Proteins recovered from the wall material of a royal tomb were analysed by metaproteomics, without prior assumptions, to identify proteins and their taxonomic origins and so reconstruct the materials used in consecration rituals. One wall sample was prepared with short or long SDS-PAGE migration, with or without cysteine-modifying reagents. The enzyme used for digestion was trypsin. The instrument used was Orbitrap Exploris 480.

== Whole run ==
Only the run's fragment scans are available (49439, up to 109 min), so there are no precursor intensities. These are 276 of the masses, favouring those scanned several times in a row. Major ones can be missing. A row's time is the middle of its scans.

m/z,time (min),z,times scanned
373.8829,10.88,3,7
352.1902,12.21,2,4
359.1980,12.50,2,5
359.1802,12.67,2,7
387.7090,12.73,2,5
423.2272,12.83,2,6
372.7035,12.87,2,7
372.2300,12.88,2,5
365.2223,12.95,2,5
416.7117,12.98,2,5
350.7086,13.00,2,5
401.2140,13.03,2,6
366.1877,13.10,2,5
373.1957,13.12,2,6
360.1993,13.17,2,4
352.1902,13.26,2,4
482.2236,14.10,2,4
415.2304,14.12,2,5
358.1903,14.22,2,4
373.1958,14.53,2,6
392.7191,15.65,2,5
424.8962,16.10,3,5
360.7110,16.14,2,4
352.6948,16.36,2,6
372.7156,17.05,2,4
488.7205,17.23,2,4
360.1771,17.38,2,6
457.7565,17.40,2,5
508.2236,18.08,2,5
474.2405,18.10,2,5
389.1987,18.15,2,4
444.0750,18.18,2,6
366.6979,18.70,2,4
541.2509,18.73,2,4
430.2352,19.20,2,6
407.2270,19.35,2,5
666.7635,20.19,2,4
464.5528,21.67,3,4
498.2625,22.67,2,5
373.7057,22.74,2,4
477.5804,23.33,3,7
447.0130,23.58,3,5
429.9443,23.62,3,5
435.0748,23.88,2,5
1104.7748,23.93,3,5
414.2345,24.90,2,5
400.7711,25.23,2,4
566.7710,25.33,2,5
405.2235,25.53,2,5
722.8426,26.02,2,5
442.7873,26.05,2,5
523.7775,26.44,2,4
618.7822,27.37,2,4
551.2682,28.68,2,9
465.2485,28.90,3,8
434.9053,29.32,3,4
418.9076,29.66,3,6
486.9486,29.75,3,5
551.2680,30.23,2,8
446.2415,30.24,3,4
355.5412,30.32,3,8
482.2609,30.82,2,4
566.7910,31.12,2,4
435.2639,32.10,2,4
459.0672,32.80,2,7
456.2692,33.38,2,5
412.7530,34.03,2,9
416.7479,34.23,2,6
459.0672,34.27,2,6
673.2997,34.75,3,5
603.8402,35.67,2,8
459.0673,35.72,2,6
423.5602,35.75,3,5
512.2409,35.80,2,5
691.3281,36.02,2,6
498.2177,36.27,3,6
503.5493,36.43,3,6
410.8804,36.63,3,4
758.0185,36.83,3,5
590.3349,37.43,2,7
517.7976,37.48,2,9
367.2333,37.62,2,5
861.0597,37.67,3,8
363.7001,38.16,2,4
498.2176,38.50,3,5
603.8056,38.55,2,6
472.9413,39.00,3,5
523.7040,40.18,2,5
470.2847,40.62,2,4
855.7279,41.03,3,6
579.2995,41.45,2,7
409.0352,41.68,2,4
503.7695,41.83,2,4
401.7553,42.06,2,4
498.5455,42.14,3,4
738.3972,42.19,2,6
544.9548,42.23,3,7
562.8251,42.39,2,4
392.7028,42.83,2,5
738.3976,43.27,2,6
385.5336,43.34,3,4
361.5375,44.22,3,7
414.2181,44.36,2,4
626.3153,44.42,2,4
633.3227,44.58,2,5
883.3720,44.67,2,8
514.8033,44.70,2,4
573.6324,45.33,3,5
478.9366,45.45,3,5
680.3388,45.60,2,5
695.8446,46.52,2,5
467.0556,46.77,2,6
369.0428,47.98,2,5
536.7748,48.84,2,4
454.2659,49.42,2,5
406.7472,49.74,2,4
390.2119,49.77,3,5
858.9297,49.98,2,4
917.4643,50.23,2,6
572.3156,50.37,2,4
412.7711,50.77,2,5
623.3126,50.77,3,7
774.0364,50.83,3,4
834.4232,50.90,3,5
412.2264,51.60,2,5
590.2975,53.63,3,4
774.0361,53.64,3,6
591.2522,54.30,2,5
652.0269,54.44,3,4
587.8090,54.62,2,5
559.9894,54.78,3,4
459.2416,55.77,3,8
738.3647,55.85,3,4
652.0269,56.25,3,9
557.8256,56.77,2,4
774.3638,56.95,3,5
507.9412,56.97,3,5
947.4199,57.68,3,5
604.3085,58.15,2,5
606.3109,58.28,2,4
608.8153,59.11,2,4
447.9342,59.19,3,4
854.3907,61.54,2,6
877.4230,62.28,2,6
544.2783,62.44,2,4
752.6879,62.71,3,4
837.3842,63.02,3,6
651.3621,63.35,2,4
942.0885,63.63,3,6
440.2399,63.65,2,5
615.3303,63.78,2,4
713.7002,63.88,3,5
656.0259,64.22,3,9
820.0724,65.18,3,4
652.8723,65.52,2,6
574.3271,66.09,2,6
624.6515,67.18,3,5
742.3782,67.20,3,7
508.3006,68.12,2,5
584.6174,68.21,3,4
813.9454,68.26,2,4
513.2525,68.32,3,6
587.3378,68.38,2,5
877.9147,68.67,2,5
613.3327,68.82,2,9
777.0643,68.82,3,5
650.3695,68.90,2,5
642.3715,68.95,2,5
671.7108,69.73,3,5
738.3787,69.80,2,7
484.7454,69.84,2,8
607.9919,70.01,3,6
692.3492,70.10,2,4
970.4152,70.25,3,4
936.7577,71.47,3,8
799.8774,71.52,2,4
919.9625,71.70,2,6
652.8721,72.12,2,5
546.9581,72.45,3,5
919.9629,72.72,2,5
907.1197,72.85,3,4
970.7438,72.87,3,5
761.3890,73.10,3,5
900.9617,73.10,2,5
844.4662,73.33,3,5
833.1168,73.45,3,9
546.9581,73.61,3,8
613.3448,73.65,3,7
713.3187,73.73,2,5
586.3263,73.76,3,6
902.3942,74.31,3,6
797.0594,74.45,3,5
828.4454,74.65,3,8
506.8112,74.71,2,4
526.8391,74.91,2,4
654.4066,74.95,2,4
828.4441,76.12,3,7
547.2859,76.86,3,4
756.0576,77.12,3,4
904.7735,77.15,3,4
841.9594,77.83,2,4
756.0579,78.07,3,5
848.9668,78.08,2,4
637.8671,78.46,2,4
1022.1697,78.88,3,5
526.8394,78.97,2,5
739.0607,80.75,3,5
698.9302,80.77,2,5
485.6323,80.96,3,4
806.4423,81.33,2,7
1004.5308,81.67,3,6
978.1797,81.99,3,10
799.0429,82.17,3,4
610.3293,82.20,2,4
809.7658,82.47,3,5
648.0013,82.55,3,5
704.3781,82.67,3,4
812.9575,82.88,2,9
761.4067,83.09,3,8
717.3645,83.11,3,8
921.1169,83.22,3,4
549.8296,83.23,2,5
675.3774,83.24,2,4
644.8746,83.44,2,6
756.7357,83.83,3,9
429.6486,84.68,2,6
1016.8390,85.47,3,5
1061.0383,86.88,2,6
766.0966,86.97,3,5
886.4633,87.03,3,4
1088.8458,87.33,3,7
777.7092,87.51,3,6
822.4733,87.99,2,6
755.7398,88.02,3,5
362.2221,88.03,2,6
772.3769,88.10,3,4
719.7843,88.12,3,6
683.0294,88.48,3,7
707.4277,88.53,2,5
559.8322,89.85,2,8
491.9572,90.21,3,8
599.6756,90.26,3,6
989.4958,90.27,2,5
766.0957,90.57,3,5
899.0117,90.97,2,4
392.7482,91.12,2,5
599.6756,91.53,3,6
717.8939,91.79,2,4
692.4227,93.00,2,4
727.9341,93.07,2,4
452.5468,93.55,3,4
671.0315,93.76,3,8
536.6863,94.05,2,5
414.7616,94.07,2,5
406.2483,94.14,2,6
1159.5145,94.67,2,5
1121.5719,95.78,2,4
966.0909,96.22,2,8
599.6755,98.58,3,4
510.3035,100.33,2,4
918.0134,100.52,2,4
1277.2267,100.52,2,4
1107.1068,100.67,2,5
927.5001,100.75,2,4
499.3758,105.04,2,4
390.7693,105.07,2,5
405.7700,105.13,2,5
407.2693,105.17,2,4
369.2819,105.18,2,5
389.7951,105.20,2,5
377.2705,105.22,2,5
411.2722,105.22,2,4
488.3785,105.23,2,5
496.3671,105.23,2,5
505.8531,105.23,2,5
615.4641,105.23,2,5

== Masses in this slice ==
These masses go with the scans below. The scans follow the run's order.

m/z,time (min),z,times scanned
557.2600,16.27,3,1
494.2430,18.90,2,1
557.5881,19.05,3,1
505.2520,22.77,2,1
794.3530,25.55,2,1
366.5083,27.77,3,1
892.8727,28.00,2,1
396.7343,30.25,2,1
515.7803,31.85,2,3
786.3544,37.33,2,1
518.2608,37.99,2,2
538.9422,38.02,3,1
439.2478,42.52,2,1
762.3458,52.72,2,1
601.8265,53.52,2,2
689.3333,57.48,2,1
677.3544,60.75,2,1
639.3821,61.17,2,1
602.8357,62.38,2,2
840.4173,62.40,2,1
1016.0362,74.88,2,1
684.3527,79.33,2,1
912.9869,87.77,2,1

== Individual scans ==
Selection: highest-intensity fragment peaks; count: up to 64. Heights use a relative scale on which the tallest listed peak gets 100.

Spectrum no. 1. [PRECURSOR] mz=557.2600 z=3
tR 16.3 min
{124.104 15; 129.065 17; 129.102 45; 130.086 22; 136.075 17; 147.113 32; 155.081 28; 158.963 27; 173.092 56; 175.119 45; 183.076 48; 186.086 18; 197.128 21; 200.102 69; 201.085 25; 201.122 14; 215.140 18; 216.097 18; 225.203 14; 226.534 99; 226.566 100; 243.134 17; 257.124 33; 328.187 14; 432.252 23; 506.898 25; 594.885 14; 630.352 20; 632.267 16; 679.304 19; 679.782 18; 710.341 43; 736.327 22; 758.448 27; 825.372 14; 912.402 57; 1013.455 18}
Best candidate: AQIENTTSDYDREK
Match confidence: 99%
Peaks accounted for: 147.113 -> y1+ | 432.252 -> y3+ | 710.341 -> y5+ | 825.372 -> y6+ | 912.402 -> y7+ | 1013.455 -> y8+ | 679.304 -> y11++ | 200.102 -> b2+ | 129.102 -> y1-H2O+ | 130.086 -> y1-NH3+ | 183.076 -> b2-NH3+ | 136.075 -> imm Y

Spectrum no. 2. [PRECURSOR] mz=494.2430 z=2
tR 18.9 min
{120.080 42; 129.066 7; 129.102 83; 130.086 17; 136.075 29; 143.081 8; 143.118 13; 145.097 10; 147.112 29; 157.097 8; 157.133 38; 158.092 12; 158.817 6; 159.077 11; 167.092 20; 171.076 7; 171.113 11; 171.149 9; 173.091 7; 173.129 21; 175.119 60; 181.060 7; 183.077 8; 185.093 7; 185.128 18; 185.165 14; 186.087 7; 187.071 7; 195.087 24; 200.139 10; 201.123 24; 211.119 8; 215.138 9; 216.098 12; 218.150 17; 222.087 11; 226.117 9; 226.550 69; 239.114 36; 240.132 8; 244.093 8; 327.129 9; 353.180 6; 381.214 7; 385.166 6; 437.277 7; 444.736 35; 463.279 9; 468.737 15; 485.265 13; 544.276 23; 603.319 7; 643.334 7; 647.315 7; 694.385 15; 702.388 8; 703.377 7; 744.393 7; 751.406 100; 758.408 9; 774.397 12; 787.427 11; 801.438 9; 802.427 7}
Best candidate: ENTVYYAK
Match confidence: 95%
Peaks accounted for: 147.112 -> y1+ | 218.150 -> y2+ | 381.214 -> y3+ | 544.276 -> y4+ | 744.393 -> y6+ | 244.093 -> b2+ | 129.102 -> y1-H2O+ | 130.086 -> y1-NH3+ | 200.139 -> y2-H2O+ | 201.123 -> y2-NH3+ | 327.129 -> b3-H2O+ | 216.098 -> a2+ | 136.075 -> imm Y

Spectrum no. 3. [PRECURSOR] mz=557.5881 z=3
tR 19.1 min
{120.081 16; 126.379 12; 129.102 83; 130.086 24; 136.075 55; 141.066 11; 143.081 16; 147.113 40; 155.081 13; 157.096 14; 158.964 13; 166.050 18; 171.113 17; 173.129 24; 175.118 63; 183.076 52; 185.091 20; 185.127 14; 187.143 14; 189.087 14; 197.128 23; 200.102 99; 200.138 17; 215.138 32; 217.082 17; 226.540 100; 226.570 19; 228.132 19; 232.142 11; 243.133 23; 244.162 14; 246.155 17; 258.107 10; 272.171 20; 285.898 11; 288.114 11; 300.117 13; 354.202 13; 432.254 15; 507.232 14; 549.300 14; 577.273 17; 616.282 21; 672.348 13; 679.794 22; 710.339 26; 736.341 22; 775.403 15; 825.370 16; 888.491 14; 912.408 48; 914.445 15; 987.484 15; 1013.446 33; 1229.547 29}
Compared with scan 1, the neutral mass is about 0.98 Da heavier. Shared peaks include that scan's b2+, y1+, y3+, y5+, y6+, y7+ and y8+. Moved by the same mass, divided by the ion's charge: that scan's y11++ to 679.794.
Best candidate: AQIEN(+0.98)TTSDYDREK
Match confidence: 95%
Peaks accounted for: 147.113 -> y1+ | 432.254 -> y3+ | 710.339 -> y5+ | 825.370 -> y6+ | 912.408 -> y7+ | 1013.446 -> y8+ | 507.232 -> y8++ | 1229.547 -> y10+ | 679.794 -> y11++ | 736.341 -> y12++ | 200.102 -> b2+ | 129.102 -> y1-H2O+ | 130.086 -> y1-NH3+ | 183.076 -> b2-NH3+ | 136.075 -> imm Y

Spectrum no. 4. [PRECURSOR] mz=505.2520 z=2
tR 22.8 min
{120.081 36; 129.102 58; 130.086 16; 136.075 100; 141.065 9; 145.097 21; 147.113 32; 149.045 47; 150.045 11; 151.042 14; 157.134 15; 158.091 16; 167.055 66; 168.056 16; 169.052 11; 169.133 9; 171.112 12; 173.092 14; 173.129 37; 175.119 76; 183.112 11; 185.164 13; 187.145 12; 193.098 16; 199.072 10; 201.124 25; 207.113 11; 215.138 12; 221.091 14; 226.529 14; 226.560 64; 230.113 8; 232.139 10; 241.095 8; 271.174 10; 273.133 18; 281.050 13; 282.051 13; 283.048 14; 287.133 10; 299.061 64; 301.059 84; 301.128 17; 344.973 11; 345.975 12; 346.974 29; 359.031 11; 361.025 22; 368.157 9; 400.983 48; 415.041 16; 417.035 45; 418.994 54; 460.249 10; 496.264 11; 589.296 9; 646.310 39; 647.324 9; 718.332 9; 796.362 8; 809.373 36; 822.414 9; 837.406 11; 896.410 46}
Best candidate: ISYGEGVER
Match confidence: 95%
Peaks accounted for: 175.119 -> y1+ | 460.249 -> y4+ | 589.296 -> y5+ | 646.310 -> y6+ | 809.373 -> y7+ | 896.410 -> y8+ | 201.124 -> b2+ | 158.091 -> y1-NH3+ | 287.133 -> y2-NH3+ | 183.112 -> b2-H2O+ | 173.129 -> a2+ | 136.075 -> imm Y

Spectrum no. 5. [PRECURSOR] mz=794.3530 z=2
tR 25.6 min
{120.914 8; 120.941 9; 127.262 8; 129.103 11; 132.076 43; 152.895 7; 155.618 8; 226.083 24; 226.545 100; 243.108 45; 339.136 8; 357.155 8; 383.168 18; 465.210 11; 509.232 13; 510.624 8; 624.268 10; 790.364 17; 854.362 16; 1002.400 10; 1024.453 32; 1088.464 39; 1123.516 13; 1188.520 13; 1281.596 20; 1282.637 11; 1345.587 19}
Best candidate: NQGTVSFTEDQM(+15.99)SK
Match confidence: 90%
Peaks accounted for: 509.232 -> y4+ | 624.268 -> y5+ | 854.362 -> y7+ | 1088.464 -> y9+ | 1345.587 -> y12+ | 243.108 -> b2+ | 129.103 -> y1-H2O+ | 790.364 -> y7-CH4SO+ | 1024.453 -> y9-CH4SO+ | 1281.596 -> y12-CH4SO+ | 226.083 -> b2-NH3+ | 383.168 -> b4-H2O+

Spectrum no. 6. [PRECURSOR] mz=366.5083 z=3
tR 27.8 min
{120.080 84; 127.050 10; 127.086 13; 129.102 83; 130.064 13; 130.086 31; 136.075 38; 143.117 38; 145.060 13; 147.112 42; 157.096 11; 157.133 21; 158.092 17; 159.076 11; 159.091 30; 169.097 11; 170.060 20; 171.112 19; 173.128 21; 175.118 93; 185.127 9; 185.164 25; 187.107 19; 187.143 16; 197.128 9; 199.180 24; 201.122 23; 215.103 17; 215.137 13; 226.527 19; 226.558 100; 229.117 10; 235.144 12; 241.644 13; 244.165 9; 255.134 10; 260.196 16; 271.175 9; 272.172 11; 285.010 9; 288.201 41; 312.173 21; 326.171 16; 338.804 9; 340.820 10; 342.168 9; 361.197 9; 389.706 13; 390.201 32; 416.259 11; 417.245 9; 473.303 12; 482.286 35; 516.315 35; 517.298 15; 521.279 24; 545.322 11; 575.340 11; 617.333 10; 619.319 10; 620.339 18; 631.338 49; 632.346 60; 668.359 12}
Best candidate: DGEQWGIHR
Match confidence: 90%
Peaks accounted for: 175.118 -> y1+ | 312.173 -> y2+ | 482.286 -> y4+ | 241.644 -> y4++ | 668.359 -> y5+ | 158.092 -> y1-NH3+ | 326.171 -> y5-NH3++ | 390.201 -> y6-NH3++ | 145.060 -> a2+ | 159.091 -> imm W

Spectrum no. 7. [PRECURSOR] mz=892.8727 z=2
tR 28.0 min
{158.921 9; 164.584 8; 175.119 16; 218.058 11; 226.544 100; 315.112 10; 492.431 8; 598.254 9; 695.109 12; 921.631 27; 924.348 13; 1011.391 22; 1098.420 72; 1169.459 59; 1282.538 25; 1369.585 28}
Best candidate: C(+57.02)GPTSLASSC(+57.02)NESC(+57.02)VR
Match confidence: 99%
Peaks accounted for: 175.119 -> y1+ | 924.348 -> y7+ | 1011.391 -> y8+ | 1098.420 -> y9+ | 1169.459 -> y10+ | 1282.538 -> y11+ | 1369.585 -> y12+ | 218.058 -> b2+ | 315.112 -> b3+ | 598.254 -> b6-H2O+

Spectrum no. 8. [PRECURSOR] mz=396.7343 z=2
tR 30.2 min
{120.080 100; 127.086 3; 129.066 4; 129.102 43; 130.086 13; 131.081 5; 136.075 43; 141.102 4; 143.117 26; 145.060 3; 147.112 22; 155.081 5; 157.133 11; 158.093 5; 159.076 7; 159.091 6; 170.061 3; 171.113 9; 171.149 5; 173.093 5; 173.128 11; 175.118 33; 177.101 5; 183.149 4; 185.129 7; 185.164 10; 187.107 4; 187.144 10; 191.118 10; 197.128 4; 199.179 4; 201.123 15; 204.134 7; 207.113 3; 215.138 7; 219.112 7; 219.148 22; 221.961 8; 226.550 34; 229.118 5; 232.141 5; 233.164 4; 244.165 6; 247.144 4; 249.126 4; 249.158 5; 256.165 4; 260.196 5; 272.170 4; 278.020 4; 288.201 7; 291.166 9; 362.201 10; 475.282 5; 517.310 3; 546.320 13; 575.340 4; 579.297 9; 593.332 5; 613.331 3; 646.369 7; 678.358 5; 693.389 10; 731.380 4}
Best candidate: VFAIASGK
Match confidence: 95%
Peaks accounted for: 147.112 -> y1+ | 204.134 -> y2+ | 291.166 -> y3+ | 362.201 -> y4+ | 475.282 -> y5+ | 546.320 -> y6+ | 693.389 -> y7+ | 247.144 -> b2+ | 129.102 -> y1-H2O+ | 130.086 -> y1-NH3+ | 187.107 -> y2-NH3+ | 173.093 -> y4-NH3++ | 219.148 -> a2+ | 256.165 -> int. AIA | 120.080 -> imm F

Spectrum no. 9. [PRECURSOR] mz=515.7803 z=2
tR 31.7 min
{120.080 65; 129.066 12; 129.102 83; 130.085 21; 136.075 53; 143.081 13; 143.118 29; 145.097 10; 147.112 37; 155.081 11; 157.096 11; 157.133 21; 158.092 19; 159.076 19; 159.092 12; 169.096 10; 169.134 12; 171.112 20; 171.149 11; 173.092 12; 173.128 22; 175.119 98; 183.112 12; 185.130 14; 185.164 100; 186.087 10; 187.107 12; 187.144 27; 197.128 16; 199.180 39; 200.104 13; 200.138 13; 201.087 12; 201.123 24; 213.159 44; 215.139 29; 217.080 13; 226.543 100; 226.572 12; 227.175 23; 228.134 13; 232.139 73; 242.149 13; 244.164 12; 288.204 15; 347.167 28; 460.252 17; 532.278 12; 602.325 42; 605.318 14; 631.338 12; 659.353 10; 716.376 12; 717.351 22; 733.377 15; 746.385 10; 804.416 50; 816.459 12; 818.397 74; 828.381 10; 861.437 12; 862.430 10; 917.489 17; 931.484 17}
Best candidate: VLTDAAIN(+0.98)GR
Match confidence: 99%
Peaks accounted for: 175.119 -> y1+ | 232.139 -> y2+ | 347.167 -> y3+ | 460.252 -> y4+ | 602.325 -> y6+ | 717.351 -> y7+ | 818.397 -> y8+ | 931.484 -> y9+ | 213.159 -> b2+ | 158.092 -> y1-NH3+ | 185.164 -> a2+

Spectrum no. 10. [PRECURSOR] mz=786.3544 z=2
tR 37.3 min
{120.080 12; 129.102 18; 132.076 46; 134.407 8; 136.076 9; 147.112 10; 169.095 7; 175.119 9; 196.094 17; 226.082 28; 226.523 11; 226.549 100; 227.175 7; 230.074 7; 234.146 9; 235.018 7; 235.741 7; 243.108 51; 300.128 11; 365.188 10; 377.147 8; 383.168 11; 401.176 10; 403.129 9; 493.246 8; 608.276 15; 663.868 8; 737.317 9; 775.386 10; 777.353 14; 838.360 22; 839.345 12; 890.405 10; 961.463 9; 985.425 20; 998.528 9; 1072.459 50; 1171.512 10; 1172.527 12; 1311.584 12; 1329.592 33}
Compared with scan 5, the neutral mass is about 16.00 Da lighter. Recurring here: scan 5's b2+. Moved by the same mass: scan 5's y4+ to 493.246, y5+ to 608.276, y7+ to 838.360, y9+ to 1072.459, y12+ to 1329.592.
Best candidate: NQGTVSFTEDQMSK
Match confidence: 99%
Peaks accounted for: 147.112 -> y1+ | 234.146 -> y2+ | 365.188 -> y3+ | 493.246 -> y4+ | 608.276 -> y5+ | 737.317 -> y6+ | 838.360 -> y7+ | 985.425 -> y8+ | 1072.459 -> y9+ | 1171.512 -> y10+ | 1329.592 -> y12+ | 243.108 -> b2+ | 300.128 -> b3+ | 401.176 -> b4+ | 129.102 -> y1-H2O+ | 1311.584 -> y12-H2O+ | 226.082 -> b2-NH3+ | 383.168 -> b4-H2O+ | 777.353 -> parent-H2O++ | 120.080 -> imm F

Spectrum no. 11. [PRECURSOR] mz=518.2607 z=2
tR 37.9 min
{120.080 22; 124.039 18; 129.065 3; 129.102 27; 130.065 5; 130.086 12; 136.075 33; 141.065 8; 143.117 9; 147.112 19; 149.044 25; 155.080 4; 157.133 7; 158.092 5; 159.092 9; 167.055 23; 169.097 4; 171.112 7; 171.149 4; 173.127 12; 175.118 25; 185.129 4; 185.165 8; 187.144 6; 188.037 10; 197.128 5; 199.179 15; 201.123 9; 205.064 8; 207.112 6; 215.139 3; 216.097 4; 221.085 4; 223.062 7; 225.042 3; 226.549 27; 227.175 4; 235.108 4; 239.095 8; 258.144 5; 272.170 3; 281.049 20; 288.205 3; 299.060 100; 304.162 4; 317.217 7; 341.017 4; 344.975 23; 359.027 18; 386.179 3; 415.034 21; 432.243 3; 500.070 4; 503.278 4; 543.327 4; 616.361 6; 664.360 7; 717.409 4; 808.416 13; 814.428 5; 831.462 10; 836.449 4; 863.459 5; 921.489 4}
Best candidate: GM(+15.99)NTLADAVK
Match confidence: 90%
Peaks accounted for: 147.112 -> y1+ | 317.217 -> y3+ | 432.243 -> y4+ | 503.278 -> y5+ | 616.361 -> y6+ | 717.409 -> y7+ | 831.462 -> y8+ | 205.064 -> b2+ | 129.102 -> y1-H2O+ | 130.086 -> y1-NH3+ | 814.428 -> y8-NH3+ | 141.065 -> b2-CH4SO+

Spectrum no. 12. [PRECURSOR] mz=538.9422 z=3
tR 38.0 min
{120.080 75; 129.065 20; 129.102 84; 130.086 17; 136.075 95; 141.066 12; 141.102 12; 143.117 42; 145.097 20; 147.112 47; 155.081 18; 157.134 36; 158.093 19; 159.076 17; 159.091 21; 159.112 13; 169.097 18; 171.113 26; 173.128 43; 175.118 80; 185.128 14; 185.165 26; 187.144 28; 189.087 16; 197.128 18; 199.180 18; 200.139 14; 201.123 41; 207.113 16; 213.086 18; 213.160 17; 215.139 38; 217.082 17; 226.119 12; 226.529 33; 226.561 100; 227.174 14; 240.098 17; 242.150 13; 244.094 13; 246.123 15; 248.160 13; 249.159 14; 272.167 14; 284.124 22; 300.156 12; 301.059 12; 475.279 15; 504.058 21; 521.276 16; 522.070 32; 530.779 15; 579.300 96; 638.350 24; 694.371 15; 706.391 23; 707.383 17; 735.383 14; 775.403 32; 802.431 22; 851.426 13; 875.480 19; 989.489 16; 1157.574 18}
Best candidate: AGITDPADVHYVQTK
Match confidence: 99%
Peaks accounted for: 147.112 -> y1+ | 248.160 -> y2+ | 475.279 -> y4+ | 638.350 -> y5+ | 775.403 -> y6+ | 989.489 -> y8+ | 530.779 -> y9++ | 1157.574 -> y10+ | 579.300 -> y10++ | 129.065 -> b2+ | 242.150 -> b3+ | 129.102 -> y1-H2O+ | 130.086 -> y1-NH3+ | 284.124 -> int. DPA | 136.075 -> imm Y

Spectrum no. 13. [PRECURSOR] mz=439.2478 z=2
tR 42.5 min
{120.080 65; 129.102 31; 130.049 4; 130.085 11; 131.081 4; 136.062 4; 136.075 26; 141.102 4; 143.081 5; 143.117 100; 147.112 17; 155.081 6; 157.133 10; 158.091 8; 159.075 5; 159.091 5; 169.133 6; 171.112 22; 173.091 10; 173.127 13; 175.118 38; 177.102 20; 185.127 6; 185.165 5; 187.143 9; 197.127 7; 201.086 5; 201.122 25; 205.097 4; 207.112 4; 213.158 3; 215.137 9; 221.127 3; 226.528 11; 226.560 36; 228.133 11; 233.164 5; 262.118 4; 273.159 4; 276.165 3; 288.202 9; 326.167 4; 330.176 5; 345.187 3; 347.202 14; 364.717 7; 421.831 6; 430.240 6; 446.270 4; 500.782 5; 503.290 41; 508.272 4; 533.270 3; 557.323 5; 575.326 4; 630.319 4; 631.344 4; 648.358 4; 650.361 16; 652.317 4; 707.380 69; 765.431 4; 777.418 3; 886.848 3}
Best candidate: GIGFGVATR
Match confidence: 98%
Peaks accounted for: 175.118 -> y1+ | 276.165 -> y2+ | 347.202 -> y3+ | 446.270 -> y4+ | 503.290 -> y5+ | 650.361 -> y6+ | 707.380 -> y7+ | 171.112 -> b2+ | 228.133 -> b3+ | 158.091 -> y1-NH3+ | 330.176 -> y3-NH3+ | 345.187 -> y7-H2O++ | 143.117 -> a2+ | 430.240 -> parent-H2O++ | 155.081 -> int. AT-H2O | 173.091 -> int. AT | 177.102 -> int. GF-CO | 205.097 -> int. GF | 262.118 -> int. GFG | 120.080 -> imm F

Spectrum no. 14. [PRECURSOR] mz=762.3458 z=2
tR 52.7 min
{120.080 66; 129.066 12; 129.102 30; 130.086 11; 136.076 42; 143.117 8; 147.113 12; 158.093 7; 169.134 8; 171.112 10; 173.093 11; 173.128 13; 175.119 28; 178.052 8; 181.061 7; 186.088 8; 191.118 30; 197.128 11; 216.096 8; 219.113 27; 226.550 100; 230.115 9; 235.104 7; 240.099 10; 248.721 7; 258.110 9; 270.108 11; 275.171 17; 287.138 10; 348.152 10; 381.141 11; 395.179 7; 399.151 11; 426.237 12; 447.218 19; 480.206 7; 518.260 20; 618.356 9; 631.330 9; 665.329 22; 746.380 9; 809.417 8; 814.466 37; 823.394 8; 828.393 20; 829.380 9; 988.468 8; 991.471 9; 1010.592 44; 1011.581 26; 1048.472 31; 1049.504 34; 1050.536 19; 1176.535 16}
Best candidate: FAEQGYFFSGDGAK
Match confidence: 99%
Peaks accounted for: 147.113 -> y1+ | 275.171 -> y3+ | 447.218 -> y5+ | 828.393 -> y8+ | 991.471 -> y9+ | 1048.472 -> y10+ | 1176.535 -> y11+ | 219.113 -> b2+ | 348.152 -> b3+ | 129.102 -> y1-H2O+ | 130.086 -> y1-NH3+ | 191.118 -> a2+ | 120.080 -> imm F | 136.076 -> imm Y

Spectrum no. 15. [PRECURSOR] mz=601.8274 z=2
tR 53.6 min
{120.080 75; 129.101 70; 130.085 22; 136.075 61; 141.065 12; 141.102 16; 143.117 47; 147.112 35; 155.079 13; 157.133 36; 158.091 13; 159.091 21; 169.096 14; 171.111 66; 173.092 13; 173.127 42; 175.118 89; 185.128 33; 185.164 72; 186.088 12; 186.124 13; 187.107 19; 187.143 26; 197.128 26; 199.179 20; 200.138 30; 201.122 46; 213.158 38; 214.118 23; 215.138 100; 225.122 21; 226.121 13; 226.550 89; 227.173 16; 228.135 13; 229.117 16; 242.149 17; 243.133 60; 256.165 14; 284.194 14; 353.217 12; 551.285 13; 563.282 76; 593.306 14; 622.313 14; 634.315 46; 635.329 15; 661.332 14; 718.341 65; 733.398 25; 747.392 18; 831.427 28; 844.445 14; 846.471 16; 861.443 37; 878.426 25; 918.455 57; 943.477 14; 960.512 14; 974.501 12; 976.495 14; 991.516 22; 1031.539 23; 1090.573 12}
Best candidate: AVLSLGSNLGDR via the M+1 peak
Match confidence: 90%
Peaks accounted for: 175.118 -> y1+ | 718.341 -> y7+ | 831.427 -> y8+ | 918.455 -> y9+ | 1031.539 -> y10+ | 171.111 -> b2+ | 284.194 -> b3+ | 158.091 -> y1-NH3+ | 353.217 -> b4-H2O+ | 143.117 -> a2+

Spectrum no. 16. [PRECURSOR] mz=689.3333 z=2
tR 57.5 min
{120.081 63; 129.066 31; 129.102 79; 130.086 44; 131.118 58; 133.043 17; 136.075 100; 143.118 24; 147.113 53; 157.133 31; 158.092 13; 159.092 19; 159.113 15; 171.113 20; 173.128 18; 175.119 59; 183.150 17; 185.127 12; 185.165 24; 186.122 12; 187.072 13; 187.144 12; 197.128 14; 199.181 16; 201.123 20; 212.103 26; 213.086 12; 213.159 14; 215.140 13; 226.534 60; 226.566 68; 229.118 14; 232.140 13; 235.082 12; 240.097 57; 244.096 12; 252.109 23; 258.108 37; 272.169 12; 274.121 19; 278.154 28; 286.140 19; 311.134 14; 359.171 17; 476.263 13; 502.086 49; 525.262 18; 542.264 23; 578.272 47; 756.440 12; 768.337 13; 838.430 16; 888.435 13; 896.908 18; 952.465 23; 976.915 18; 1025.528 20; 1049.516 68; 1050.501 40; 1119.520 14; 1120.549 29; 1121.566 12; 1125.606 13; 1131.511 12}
Best candidate: EQAPNFLSVC(+57.02)GR
Match confidence: 99%
Peaks accounted for: 175.119 -> y1+ | 232.140 -> y2+ | 578.272 -> y5+ | 838.430 -> y7+ | 952.465 -> y8+ | 1049.516 -> y9+ | 525.262 -> y9++ | 1120.549 -> y10+ | 258.108 -> b2+ | 158.092 -> y1-NH3+ | 240.097 -> b2-H2O+ | 311.134 -> b3-H2O+ | 359.171 -> int. PNF | 120.081 -> imm F | 133.043 -> imm C(cam)

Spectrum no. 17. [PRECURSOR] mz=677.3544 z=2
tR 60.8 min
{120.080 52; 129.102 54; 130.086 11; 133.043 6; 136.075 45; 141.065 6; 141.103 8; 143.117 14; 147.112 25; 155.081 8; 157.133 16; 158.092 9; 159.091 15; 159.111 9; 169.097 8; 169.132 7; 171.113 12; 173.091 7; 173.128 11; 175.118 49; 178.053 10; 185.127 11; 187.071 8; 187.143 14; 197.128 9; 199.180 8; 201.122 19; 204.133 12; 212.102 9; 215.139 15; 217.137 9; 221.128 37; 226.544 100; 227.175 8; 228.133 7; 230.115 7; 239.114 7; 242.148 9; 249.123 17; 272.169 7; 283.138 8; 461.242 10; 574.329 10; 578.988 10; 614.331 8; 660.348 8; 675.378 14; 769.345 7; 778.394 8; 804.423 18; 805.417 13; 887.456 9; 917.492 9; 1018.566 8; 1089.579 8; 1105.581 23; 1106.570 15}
Best candidate: TFSTLETLTNAR
Match confidence: 99%
Peaks accounted for: 175.118 -> y1+ | 461.242 -> y4+ | 574.329 -> y5+ | 675.378 -> y6+ | 804.423 -> y7+ | 917.492 -> y8+ | 1105.581 -> y10+ | 249.123 -> b2+ | 158.092 -> y1-NH3+ | 221.128 -> a2+ | 120.080 -> imm F

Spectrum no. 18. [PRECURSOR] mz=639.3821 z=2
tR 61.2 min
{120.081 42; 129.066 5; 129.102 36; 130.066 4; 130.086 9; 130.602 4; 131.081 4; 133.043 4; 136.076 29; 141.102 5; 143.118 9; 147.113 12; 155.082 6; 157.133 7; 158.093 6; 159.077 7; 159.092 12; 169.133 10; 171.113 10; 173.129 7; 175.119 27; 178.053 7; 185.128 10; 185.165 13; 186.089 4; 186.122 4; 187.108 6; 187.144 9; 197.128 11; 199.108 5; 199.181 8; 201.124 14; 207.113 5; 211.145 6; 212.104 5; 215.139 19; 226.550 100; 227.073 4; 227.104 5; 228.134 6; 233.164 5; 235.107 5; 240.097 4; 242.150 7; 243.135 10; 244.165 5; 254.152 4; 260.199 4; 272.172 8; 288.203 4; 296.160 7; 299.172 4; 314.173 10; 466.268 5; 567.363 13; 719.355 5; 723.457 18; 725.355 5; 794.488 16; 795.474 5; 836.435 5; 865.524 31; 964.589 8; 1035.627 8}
Best candidate: EIAVAAGVPVVPR
Match confidence: 99%
Peaks accounted for: 175.119 -> y1+ | 272.172 -> y2+ | 567.363 -> y5+ | 723.457 -> y7+ | 794.488 -> y8+ | 865.524 -> y9+ | 964.589 -> y10+ | 1035.627 -> y11+ | 243.135 -> b2+ | 314.173 -> b3+ | 158.093 -> y1-NH3+ | 296.160 -> b3-H2O+ | 466.268 -> b5-H2O+ | 215.139 -> a2+ | 228.134 -> int. AGV | 242.150 -> int. AVA | 254.152 -> int. GVP | 299.172 -> int. VAAG

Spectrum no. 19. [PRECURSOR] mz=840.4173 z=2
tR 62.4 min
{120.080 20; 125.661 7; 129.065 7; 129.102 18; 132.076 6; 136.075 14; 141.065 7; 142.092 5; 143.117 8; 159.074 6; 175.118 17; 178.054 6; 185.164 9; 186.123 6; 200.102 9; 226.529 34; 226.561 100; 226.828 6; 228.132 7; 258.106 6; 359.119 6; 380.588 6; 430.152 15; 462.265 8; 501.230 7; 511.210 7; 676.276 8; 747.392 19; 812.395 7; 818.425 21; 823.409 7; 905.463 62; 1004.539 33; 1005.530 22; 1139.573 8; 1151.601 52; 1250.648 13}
Best candidate: AGEGDVFLSGGVETVSR
Match confidence: 99%
Peaks accounted for: 175.118 -> y1+ | 462.265 -> y4+ | 747.392 -> y7+ | 1004.539 -> y10+ | 1151.601 -> y11+ | 1250.648 -> y12+ | 129.065 -> b2+ | 258.106 -> b3+ | 430.152 -> b5+ | 676.276 -> b7+ | 511.210 -> b6-H2O+ | 359.119 -> int. GEGD | 120.080 -> imm F

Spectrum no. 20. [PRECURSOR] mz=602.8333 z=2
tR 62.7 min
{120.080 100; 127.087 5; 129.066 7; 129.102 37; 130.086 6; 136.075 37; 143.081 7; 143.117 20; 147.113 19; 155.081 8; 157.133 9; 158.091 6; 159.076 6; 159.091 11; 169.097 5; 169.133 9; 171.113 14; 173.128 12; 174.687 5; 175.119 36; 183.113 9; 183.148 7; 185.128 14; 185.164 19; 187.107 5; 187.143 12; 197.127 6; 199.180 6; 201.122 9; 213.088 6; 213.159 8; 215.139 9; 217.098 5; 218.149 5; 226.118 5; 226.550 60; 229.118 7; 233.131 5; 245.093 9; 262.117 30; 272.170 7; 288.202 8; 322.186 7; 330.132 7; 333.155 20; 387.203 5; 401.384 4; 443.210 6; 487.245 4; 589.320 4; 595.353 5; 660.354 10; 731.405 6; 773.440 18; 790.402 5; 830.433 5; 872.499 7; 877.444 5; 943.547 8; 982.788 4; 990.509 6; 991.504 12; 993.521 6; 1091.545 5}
Best candidate: FNAVLAEELAK
Match confidence: 99%
Peaks accounted for: 147.113 -> y1+ | 218.149 -> y2+ | 589.320 -> y5+ | 660.354 -> y6+ | 773.440 -> y7+ | 872.499 -> y8+ | 943.547 -> y9+ | 262.117 -> b2+ | 333.155 -> b3+ | 129.102 -> y1-H2O+ | 130.086 -> y1-NH3+ | 201.122 -> y2-NH3+ | 245.093 -> b2-NH3+ | 443.210 -> int. LAEE | 120.080 -> imm F

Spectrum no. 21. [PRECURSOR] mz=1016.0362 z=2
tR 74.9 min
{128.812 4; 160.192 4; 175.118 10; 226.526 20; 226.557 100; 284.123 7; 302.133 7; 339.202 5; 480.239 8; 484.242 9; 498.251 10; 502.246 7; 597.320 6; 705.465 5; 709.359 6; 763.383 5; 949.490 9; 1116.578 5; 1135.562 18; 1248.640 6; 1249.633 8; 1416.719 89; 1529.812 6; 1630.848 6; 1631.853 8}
Best candidate: ATEVTLPALGESVTEGTVTR
Match confidence: 90%
Peaks accounted for: 175.118 -> y1+ | 763.383 -> y7+ | 949.490 -> y9+ | 1135.562 -> y11+ | 1248.640 -> y12+ | 1416.719 -> y14+ | 1529.812 -> y15+ | 1630.848 -> y16+ | 302.133 -> b3+ | 502.246 -> b5+ | 284.123 -> b3-H2O+ | 484.242 -> b5-H2O+ | 597.320 -> b6-H2O+ | 339.202 -> int. PALG | 1249.633 -> y12+ iso1 | 1631.853 -> y16+ iso1

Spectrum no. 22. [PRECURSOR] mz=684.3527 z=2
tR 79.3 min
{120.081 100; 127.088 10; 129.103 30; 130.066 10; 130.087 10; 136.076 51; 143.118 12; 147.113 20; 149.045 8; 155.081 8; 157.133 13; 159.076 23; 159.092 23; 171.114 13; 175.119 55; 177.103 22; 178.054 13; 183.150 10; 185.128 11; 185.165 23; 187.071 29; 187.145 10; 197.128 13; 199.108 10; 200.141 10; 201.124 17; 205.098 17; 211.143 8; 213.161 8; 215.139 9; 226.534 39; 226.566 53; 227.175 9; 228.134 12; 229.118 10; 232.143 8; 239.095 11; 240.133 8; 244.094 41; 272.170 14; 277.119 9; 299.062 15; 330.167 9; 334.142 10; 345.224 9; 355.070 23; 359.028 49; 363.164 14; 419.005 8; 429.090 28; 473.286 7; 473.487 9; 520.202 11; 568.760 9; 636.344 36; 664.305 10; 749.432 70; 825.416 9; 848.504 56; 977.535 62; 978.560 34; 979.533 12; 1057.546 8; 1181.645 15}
Best candidate: DAGFEVIYQGIR
Match confidence: 99%
Peaks accounted for: 175.119 -> y1+ | 345.224 -> y3+ | 473.286 -> y4+ | 636.344 -> y5+ | 749.432 -> y6+ | 848.504 -> y7+ | 977.535 -> y8+ | 1181.645 -> y10+ | 187.071 -> b2+ | 244.094 -> b3+ | 520.202 -> b5+ | 159.076 -> a2+ | 143.118 -> int. GI-CO | 171.114 -> int. GI | 177.103 -> int. GF-CO | 185.165 -> int. VI-CO | 201.124 -> int. EV-CO | 205.098 -> int. GF | 213.161 -> int. VI | 229.118 -> int. EV | 277.119 -> int. FE | 334.142 -> int. GFE | 120.081 -> imm F | 136.076 -> imm Y

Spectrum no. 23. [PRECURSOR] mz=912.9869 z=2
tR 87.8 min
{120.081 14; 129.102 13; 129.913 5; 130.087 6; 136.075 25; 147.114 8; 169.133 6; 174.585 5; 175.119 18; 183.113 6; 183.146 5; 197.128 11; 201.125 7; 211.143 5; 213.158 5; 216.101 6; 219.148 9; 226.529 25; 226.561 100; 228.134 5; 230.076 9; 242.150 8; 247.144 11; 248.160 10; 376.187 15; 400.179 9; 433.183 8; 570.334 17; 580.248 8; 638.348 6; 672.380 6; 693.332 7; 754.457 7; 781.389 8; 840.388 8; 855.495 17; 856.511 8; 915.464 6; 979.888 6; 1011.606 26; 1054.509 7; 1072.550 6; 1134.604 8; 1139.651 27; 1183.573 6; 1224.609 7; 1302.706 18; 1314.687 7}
Best candidate: FVEFYGAGVTALPLANR
Match confidence: 99%
Peaks accounted for: 175.119 -> y1+ | 570.334 -> y5+ | 754.457 -> y7+ | 855.495 -> y8+ | 1011.606 -> y10+ | 1139.651 -> y12+ | 1302.706 -> y13+ | 247.144 -> b2+ | 376.187 -> b3+ | 219.148 -> a2+ | 228.134 -> int. AGV | 120.081 -> imm F | 136.075 -> imm Y

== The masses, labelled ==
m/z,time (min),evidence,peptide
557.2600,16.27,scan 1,AQIENTTSDYDREK
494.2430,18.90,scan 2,ENTVYYAK
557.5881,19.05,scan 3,AQIEN(+0.98)TTSDYDREK
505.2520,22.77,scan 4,ISYGEGVER
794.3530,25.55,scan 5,NQGTVSFTEDQM(+15.99)SK
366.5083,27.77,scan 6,DGEQWGIHR
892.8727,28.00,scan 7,C(+57.02)GPTSLASSC(+57.02)NESC(+57.02)VR
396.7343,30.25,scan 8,VFAIASGK
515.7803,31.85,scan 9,VLTDAAIN(+0.98)GR
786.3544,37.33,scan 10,NQGTVSFTEDQMSK
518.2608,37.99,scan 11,GM(+15.99)NTLADAVK
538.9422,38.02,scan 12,AGITDPADVHYVQTK
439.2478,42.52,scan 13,GIGFGVATR
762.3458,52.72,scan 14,FAEQGYFFSGDGAK
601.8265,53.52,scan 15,AVLSLGSNLGDR via the M+1 peak
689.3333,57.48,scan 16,EQAPNFLSVC(+57.02)GR
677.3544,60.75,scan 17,TFSTLETLTNAR
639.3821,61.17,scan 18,EIAVAAGVPVVPR
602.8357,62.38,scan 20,FNAVLAEELAK
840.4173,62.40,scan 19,AGEGDVFLSGGVETVSR
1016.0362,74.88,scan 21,ATEVTLPALGESVTEGTVTR
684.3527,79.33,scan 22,DAGFEVIYQGIR
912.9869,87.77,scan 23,FVEFYGAGVTALPLANR